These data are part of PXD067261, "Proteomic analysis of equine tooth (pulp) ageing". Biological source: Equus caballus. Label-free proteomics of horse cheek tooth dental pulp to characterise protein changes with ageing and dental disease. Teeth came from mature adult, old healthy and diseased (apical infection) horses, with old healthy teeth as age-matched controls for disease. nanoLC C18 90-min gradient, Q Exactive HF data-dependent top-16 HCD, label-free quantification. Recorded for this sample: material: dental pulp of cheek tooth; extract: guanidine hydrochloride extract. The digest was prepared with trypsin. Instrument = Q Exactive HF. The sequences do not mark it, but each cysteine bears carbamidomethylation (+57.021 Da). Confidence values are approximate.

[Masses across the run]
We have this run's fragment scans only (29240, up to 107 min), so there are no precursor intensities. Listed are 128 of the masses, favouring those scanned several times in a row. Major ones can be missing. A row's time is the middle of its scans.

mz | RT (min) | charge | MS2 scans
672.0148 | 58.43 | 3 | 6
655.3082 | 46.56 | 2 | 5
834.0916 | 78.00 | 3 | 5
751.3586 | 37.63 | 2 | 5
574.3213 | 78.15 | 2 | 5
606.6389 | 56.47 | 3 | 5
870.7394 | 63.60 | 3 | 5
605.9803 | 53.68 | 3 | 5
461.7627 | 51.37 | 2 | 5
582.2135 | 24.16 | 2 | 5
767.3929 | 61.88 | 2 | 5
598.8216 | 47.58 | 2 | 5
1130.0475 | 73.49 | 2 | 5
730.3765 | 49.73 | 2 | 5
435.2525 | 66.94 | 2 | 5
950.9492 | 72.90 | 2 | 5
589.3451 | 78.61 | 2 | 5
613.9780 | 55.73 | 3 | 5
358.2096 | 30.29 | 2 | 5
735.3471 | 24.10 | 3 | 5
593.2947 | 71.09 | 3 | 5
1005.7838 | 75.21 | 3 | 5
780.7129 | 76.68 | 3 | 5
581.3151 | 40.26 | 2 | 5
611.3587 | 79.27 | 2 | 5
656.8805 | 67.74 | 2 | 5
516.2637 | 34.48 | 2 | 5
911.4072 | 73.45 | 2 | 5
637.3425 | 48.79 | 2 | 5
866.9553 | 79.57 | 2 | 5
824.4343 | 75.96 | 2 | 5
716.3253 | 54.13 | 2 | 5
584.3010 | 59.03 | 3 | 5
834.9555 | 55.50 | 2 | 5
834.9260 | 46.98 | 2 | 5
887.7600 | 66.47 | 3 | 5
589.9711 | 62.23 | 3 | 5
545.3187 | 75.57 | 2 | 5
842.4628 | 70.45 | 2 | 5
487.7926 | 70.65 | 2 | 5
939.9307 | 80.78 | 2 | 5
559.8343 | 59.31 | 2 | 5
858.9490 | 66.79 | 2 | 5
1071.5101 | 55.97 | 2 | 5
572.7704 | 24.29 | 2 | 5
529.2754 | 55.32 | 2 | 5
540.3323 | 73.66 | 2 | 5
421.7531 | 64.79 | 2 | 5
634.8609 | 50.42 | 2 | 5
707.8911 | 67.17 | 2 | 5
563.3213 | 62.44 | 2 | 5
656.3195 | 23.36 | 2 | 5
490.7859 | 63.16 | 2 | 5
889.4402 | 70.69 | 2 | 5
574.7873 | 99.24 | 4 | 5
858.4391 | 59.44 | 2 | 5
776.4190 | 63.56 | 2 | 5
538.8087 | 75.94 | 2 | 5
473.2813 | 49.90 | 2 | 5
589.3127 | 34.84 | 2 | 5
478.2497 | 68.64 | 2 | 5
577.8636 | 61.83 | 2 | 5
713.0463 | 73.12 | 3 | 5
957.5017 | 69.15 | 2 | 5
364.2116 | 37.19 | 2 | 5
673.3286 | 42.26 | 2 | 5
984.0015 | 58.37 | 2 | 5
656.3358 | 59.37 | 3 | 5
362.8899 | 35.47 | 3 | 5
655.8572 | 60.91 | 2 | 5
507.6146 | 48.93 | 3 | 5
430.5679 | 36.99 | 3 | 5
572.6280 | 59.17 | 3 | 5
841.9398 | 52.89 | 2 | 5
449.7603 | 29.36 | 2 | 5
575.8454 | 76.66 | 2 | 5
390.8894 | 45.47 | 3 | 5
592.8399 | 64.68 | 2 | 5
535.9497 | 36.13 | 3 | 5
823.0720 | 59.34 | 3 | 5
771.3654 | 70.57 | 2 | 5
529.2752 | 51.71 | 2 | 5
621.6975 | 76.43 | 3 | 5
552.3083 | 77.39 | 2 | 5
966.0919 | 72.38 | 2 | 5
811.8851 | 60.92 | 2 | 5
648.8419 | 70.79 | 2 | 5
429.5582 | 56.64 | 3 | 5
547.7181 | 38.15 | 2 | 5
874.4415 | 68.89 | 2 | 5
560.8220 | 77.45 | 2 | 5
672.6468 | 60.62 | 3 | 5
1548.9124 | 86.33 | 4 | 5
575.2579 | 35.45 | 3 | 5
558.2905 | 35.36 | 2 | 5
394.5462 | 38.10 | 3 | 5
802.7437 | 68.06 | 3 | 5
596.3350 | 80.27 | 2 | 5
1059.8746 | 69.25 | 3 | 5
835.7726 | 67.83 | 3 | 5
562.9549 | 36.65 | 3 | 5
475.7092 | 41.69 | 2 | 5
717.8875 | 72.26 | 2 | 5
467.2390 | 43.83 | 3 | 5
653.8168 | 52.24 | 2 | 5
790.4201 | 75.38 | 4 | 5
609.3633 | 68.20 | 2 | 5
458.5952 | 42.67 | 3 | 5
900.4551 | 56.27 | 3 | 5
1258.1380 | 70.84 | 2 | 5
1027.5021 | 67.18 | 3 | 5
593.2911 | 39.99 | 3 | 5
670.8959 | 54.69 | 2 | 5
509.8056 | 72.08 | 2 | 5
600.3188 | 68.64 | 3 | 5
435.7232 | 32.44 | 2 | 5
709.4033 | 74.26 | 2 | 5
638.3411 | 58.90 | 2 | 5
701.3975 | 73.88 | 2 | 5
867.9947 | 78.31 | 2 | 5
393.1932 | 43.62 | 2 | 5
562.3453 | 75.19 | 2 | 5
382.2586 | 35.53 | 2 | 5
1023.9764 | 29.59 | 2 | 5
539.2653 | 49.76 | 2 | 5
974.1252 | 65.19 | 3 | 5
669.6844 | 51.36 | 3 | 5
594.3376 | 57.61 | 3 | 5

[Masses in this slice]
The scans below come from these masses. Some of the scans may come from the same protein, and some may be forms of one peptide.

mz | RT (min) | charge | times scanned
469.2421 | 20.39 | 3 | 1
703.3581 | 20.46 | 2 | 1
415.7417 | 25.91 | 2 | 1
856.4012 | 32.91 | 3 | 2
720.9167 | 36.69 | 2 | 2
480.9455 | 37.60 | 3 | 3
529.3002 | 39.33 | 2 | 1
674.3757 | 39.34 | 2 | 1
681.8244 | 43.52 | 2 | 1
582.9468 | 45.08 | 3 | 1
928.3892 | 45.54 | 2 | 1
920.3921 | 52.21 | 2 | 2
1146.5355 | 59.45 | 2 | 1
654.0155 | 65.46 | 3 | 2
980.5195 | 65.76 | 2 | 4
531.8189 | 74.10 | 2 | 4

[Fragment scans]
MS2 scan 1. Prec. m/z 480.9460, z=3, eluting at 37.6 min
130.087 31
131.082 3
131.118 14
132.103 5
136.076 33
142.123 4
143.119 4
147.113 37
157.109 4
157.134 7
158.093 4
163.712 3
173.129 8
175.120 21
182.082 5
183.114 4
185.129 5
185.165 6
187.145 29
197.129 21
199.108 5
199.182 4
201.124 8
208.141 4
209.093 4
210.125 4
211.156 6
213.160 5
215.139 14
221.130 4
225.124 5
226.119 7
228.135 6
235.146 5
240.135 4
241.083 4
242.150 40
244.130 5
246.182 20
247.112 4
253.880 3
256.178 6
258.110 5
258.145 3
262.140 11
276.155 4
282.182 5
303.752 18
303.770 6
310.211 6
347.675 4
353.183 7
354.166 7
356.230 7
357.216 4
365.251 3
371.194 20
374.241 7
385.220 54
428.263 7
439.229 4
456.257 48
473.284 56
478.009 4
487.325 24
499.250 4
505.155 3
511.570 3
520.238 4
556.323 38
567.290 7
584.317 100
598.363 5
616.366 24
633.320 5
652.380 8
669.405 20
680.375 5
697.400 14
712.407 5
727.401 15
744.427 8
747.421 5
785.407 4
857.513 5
Leading candidate: RVEAQLQELQVK, very strong
Protein: Myosin-9 (MYH9, F6X485)
Annotated peaks: {"y1": 147.113, "y2": 246.182, "y3": 374.241, "y4": 487.325, "y5": 616.366, "y6": 744.427, "y7": 857.513, "b2": 256.178, "b3": 385.220, "b4": 456.257, "b5": 584.317, "b6": 697.400, "y1-17": 130.087, "y3-18": 356.230, "y3-17": 357.216, "y5-18": 598.363, "y6-17": 727.401, "b4-17": 439.229, "b5-17": 567.290, "b6-17": 680.375, "a4": 428.263, "a5": 556.323, "a6": 669.405, "QV internal": 228.135, "QL internal": 242.150, "QE internal": 258.110, "LQE-18 internal": 353.183, "LQE internal": 371.194, "QLQE internal": 499.250}

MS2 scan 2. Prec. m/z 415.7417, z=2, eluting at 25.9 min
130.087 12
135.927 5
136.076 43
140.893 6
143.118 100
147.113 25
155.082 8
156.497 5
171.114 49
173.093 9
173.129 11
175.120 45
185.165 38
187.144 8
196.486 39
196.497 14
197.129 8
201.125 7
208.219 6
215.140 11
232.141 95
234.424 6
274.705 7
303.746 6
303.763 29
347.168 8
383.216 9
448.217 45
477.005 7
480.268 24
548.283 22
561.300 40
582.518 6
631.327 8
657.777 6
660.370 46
Leading candidate: AVVITDGR, very strong
Protein: Collagen alpha-2(VI) chain (COL6A2, A0A9L0T114)
Annotated peaks: {"y1": 175.120, "y2": 232.141, "y3": 347.168, "y4": 448.217, "y5": 561.300, "y6": 660.370, "b2": 171.114, "a2": 143.118, "IT-28 internal": 187.144, "IT-18 internal": 197.129, "IT internal": 215.140}

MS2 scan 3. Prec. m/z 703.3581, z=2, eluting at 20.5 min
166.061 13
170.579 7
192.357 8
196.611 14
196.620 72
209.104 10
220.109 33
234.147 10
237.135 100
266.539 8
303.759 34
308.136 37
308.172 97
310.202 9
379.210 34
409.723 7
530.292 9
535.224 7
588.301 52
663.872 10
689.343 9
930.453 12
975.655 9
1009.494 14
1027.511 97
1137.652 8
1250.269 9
Leading candidate: VHAAPPSGTPAGESK, very strong
Protein: 14 kDa phosphohistidine phosphatase (MAMDC4, F6S9L8)
Annotated peaks: {"y2": 234.147, "y6": 588.301, "y7": 689.343, "y10": 930.453, "y11": 1027.511, "b2": 237.135, "b3": 308.172, "b4": 379.210, "y11-18": 1009.494, "HA internal": 209.104}

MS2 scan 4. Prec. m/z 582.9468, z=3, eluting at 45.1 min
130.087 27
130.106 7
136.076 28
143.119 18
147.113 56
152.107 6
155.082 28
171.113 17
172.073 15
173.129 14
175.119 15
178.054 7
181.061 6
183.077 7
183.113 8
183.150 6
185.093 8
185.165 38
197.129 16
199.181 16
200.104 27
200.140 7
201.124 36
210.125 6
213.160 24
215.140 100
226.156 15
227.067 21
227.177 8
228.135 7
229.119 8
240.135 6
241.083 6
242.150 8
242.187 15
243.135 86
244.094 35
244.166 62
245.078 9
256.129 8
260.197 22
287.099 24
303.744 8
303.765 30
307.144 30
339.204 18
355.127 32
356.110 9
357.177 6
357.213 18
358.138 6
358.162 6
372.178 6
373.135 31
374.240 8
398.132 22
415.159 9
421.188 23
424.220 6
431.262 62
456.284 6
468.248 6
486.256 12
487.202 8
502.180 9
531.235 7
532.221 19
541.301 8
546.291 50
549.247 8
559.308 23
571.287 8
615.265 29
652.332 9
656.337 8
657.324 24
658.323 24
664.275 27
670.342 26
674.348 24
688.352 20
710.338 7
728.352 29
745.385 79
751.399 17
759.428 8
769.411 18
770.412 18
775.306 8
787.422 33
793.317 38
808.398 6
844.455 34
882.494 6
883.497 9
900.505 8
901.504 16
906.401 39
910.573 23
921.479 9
Leading candidate: LEEDQIILEDQNCK, very strong
Protein: Myosin-9 (MYH9, F6X485)
Annotated peaks: {"y1": 147.113, "y2": 307.144, "y3": 421.188, "y4": 549.247, "y5": 664.275, "y6": 793.317, "y7": 906.401, "b2": 243.135, "b3": 372.178, "b4": 487.202, "b5": 615.265, "b6": 728.352, "y1-17": 130.087, "y4-18": 531.235, "y4-17": 532.221, "y6-18": 775.306, "b6-18": 710.338, "a2": 215.140, "EDQ-18 internal": 355.127, "DQI internal": 357.177, "DQN internal": 358.138, "LED internal": 358.162, "EDQ internal": 373.135, "EEDQ internal": 502.180}

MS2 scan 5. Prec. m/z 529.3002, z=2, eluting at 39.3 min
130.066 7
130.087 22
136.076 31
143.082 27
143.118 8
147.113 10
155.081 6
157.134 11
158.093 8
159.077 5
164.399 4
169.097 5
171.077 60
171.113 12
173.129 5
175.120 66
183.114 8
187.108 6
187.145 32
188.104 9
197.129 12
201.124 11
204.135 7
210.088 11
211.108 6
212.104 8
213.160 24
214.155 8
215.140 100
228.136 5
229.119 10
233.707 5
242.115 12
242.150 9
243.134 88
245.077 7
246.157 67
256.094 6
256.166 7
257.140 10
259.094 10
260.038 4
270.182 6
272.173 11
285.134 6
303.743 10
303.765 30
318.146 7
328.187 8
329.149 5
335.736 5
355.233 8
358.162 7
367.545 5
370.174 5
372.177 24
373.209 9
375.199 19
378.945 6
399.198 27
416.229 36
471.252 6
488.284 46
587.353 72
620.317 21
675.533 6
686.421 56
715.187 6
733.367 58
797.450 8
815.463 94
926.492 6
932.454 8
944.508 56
Leading candidate: IEEVVLEAR, very strong
Protein: Glycogen debranching enzyme (AGL, A8BQB4)
Annotated peaks: {"y1": 175.120, "y2": 246.157, "y3": 375.199, "y4": 488.284, "y5": 587.353, "y6": 686.421, "y7": 815.463, "y8": 944.508, "b2": 243.134, "b3": 372.177, "y1-17": 158.093, "y7-18": 797.450, "y8-18": 926.492, "a2": 215.140, "EV-28 internal": 201.124, "EV-18 internal": 211.108, "VL internal": 213.160, "EV internal": 229.119, "EE internal": 259.094, "EVV internal": 328.187, "EEV internal": 358.162}

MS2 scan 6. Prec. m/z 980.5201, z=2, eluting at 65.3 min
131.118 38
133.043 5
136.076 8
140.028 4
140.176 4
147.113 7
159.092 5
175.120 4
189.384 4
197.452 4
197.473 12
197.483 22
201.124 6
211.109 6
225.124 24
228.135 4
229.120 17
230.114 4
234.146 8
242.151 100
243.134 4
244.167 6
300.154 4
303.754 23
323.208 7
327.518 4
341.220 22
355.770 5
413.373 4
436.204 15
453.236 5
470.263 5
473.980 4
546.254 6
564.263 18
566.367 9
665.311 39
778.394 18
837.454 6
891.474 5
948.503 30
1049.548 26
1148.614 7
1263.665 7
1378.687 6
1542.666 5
Leading candidate: LQVELDNVTGLLTQSDSK, very strong
Protein: Myosin-9 (MYH9, F6X485)
Annotated peaks: {"y1": 147.113, "y2": 234.146, "y4": 436.204, "y5": 564.263, "y6": 665.311, "y7": 778.394, "y8": 891.474, "y9": 948.503, "y10": 1049.548, "y11": 1148.614, "b2": 242.151, "b3": 341.220, "b4": 470.263, "y5-18": 546.254, "b2-17": 225.124, "b3-18": 323.208, "b4-17": 453.236, "VT internal": 201.124, "VE-18 internal": 211.109, "QV internal": 228.135, "VE internal": 229.120, "TQ internal": 230.114, "EL internal": 243.134}

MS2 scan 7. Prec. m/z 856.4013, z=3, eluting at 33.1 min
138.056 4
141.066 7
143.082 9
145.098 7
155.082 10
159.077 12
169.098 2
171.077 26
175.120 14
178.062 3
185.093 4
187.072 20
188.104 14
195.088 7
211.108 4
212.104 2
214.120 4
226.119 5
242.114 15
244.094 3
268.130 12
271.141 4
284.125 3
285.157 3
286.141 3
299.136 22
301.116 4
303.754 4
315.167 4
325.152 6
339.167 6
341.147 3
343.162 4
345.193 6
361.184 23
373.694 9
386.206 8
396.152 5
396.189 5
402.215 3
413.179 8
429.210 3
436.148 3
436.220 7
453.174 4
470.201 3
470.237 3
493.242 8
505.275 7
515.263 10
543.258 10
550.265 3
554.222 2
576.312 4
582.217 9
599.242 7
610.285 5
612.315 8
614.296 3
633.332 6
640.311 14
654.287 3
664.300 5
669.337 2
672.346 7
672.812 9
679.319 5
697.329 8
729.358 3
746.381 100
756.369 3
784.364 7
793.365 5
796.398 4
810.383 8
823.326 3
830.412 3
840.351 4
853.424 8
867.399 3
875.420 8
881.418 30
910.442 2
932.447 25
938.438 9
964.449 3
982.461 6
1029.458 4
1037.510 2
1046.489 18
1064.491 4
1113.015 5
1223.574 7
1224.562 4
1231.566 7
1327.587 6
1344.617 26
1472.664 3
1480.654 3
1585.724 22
Leading candidate: no confident match

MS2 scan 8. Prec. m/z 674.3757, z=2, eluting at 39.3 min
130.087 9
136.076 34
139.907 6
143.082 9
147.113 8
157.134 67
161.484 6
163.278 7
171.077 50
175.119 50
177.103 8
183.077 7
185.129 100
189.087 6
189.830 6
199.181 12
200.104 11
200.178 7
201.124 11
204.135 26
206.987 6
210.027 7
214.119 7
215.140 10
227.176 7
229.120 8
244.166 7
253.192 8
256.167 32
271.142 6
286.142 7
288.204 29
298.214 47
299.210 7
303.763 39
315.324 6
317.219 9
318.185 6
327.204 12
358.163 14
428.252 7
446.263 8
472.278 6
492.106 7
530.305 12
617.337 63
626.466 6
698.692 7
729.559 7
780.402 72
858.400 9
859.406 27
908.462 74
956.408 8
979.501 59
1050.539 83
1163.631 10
Leading candidate: ALIAAQYSGAQVR, very strong
Protein: Elongation factor 1-gamma (EEF1G, A2Q127)
Annotated peaks: {"y1": 175.119, "y5": 530.305, "y6": 617.337, "y7": 780.402, "y8": 908.462, "y9": 979.501, "y10": 1050.539, "y11": 1163.631, "b2": 185.129, "b3": 298.214, "a2": 157.134, "AA internal": 143.082, "LI-28 internal": 199.181, "AQ internal": 200.104, "LI internal": 227.176, "IAA internal": 256.167, "AAQ internal": 271.142, "imm(Y)": 136.076}

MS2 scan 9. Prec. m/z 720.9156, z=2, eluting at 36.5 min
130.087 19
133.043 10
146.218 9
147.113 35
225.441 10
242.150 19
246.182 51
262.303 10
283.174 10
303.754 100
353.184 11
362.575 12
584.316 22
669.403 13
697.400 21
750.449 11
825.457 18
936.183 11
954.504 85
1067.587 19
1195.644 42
Same neutral mass as scan 1, in a different charge state. The peaks in common include scan 1's b5, b6, y1 and y2.
Leading candidate: RVEAQLQELQVK, very strong
Protein: Myosin-9 (MYH9, F6X485)
Annotated peaks: {"y1": 147.113, "y2": 246.182, "b5": 584.316, "b6": 697.400, "b7": 825.457, "b8": 954.504, "b9": 1067.587, "b10": 1195.644, "y1-17": 130.087, "a6": 669.403, "QL internal": 242.150}

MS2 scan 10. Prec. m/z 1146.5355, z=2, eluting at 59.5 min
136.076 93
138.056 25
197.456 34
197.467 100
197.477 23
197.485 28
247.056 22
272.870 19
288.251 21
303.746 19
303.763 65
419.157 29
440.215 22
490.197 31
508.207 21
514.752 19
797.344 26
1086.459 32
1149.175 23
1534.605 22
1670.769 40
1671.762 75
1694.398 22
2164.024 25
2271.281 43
Leading candidate: SAYDALPSSTIVSMASCASGSTK selected as M+1, weak
Protein: Glycogen debranching enzyme (AGL, A8BQB4), if the peptide is right
Annotated peaks: {"y8": 797.344, "y11": 1086.459, "y17": 1670.769, "b5": 508.207, "b4-18": 419.157, "b5-18": 490.197, "imm(Y)": 136.076, "y17 iso1": 1671.762}

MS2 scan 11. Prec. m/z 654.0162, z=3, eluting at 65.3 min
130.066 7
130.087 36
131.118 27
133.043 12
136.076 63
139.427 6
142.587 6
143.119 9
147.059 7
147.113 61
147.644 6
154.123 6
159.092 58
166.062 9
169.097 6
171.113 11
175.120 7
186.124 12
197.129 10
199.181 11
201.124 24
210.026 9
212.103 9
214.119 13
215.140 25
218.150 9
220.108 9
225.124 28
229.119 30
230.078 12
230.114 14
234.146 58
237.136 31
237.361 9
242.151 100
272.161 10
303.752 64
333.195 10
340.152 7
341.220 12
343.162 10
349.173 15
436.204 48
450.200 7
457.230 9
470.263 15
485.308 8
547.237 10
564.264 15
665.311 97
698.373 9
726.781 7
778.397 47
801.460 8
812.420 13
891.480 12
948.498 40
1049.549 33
The same neutral mass as scan 6, in a different charge state and at about the same time. The peaks in common include that scan's y2, y4, y5, y6, y7, y8, y9 and y10.
Leading candidate: LQVELDNVTGLLTQSDSK, very strong
Protein: Myosin-9 (MYH9, F6X485)
Annotated peaks: {"y1": 147.113, "y2": 234.146, "y3": 349.173, "y4": 436.204, "y5": 564.264, "y6": 665.311, "y7": 778.397, "y8": 891.480, "y9": 948.498, "y10": 1049.549, "b2": 242.151, "b3": 341.220, "b4": 470.263, "b6": 698.373, "b7": 812.420, "y1-17": 130.087, "y5-17": 547.237, "b2-17": 225.124, "GL-28 internal": 143.119, "GL internal": 171.113, "NV-28 internal": 186.124, "LT-18 internal": 197.129, "VT internal": 201.124, "TQ-18 internal": 212.103, "NV internal": 214.119, "LT internal": 215.140, "VE internal": 229.119, "DN internal": 230.078, "TQ internal": 230.114, "TGL internal": 272.161, "LDN internal": 343.162, "VELD internal": 457.230}

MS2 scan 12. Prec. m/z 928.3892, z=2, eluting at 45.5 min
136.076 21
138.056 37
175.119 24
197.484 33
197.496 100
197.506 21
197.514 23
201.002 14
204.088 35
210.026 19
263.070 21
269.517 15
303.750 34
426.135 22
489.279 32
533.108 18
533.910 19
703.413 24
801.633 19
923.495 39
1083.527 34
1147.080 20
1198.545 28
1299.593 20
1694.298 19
Leading candidate: YDM[+15.9949]MTDCGYTISQVR, strong
Protein: Olfactomedin like 3 (OLFML3, A0A5F5PWX1)
Annotated peaks: {"y1": 175.119, "y4": 489.279, "y6": 703.413, "y8": 923.495, "y9": 1083.527, "y10": 1198.545, "y11": 1299.593, "b3": 426.135, "imm(Y)": 136.076}

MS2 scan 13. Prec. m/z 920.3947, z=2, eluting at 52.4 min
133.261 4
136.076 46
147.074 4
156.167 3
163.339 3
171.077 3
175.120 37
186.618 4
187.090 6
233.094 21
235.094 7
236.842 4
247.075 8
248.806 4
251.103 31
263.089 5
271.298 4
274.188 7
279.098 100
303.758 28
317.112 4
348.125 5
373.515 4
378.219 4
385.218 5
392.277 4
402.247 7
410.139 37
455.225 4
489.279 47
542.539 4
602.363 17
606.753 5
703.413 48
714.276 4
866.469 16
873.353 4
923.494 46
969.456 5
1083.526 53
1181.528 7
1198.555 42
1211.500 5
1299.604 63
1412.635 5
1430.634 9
Relative to scan 12, this peptide measures about 15.99 Da lighter. Shared peaks include scan 12's y1, y4, y6, y8, y9, y10 and y11. Shifted by that mass: scan 12's b3 to 410.139.
Leading candidate: YDMMTDCGYTISQVR, very strong
Protein: Olfactomedin like 3 (OLFML3, A0A5F5PWX1)
Annotated peaks: {"y1": 175.120, "y2": 274.188, "y3": 402.247, "y4": 489.279, "y5": 602.363, "y6": 703.413, "y7": 866.469, "y8": 923.494, "y9": 1083.526, "y10": 1198.555, "y11": 1299.604, "y12": 1430.634, "b2": 279.098, "b3": 410.139, "y3-17": 385.218, "y10-17": 1181.528, "y12-18": 1412.635, "a2": 251.103, "MT internal": 233.094, "MM-28 internal": 235.094, "DM internal": 247.075, "MM internal": 263.089, "MTD internal": 348.125, "imm(Y)": 136.076}

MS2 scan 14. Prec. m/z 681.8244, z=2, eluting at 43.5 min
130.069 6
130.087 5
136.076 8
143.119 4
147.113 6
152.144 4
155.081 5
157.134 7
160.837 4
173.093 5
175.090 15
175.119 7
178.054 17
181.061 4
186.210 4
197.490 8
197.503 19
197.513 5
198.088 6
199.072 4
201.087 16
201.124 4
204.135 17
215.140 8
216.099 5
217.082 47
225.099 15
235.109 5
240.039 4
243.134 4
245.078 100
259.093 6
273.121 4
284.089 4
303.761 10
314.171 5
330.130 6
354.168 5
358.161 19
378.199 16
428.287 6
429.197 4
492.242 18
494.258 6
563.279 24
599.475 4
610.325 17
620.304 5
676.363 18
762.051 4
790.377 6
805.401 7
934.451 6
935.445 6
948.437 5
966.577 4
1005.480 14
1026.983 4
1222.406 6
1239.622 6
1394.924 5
Leading candidate: DELAEEIANSSGK, very strong
Protein: Myosin-9 (MYH9, F6X485)
Annotated peaks: {"y1": 147.113, "y2": 204.135, "y4": 378.199, "y5": 492.242, "y6": 563.279, "y7": 676.363, "y8": 805.401, "y9": 934.451, "y10": 1005.480, "b2": 245.078, "b3": 358.161, "b4": 429.197, "y1-17": 130.087, "a2": 217.082, "AE-28 internal": 173.093, "AE internal": 201.087, "EL-28 internal": 215.140, "EL internal": 243.134, "EE internal": 259.093, "ANS internal": 273.121, "ELA internal": 314.171, "AEE internal": 330.130}

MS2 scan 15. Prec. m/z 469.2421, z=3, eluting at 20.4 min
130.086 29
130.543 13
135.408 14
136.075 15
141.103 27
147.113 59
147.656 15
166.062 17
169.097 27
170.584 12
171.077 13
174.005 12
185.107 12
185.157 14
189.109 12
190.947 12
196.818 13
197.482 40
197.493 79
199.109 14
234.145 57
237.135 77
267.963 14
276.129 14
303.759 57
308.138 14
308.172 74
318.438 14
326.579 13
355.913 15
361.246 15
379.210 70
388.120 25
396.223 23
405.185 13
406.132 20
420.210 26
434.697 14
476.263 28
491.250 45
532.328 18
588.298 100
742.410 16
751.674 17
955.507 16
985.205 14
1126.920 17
Same neutral mass as scan 3, in a different charge state and at about the same time. Shared peaks include that scan's b2, b3, b4, y2 and y6.
Leading candidate: VHAAPPSGTPAGESK, very strong
Protein: 14 kDa phosphohistidine phosphatase (MAMDC4, F6S9L8)
Annotated peaks: {"y1": 147.113, "y2": 234.145, "y4": 420.210, "y5": 491.250, "y6": 588.298, "b2": 237.135, "b3": 308.172, "b4": 379.210, "b5": 476.263, "y1-17": 130.086, "AP-28 internal": 141.103, "AP internal": 169.097, "TP internal": 199.109}

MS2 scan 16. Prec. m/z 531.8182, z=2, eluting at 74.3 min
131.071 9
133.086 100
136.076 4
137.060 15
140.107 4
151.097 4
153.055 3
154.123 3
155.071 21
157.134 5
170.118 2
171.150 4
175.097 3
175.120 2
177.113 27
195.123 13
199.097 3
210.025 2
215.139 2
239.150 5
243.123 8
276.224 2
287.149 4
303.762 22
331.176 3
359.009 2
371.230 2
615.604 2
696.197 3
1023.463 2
Leading candidate: unknown

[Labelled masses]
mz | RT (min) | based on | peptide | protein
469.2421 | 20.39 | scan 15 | VHAAPPSGTPAGESK | MAMDC4
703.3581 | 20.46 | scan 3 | VHAAPPSGTPAGESK | MAMDC4
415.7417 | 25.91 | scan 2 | AVVITDGR | COL6A2
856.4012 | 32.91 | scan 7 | unknown | -
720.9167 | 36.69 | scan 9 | RVEAQLQELQVK | MYH9
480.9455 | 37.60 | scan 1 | RVEAQLQELQVK | MYH9
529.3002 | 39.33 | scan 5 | IEEVVLEAR | AGL
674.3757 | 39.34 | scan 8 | ALIAAQYSGAQVR | EEF1G
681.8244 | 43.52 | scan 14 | DELAEEIANSSGK | MYH9
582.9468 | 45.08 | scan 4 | LEEDQIILEDQNCK | MYH9
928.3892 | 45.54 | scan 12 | YDM[+15.9949]MTDCGYTISQVR | OLFML3
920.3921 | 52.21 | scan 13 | YDMMTDCGYTISQVR | OLFML3
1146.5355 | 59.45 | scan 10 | SAYDALPSSTIVSMASCASGSTK selected as M+1 (uncertain) | AGL, if the peptide is right
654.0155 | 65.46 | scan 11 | LQVELDNVTGLLTQSDSK | MYH9
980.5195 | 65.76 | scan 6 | LQVELDNVTGLLTQSDSK | MYH9
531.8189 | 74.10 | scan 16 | probably a PEG-type polymer or detergent, one of a series with steps of C2H4O | -

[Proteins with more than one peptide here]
- Scans 1, 4, 6, 9, 11 and 14: 4 peptides of Myosin-9 (MYH9, F6X485). These scans cover residues 997-1010, 1270-1281, 1299-1316 and 1725-1737 of its 1981 residues.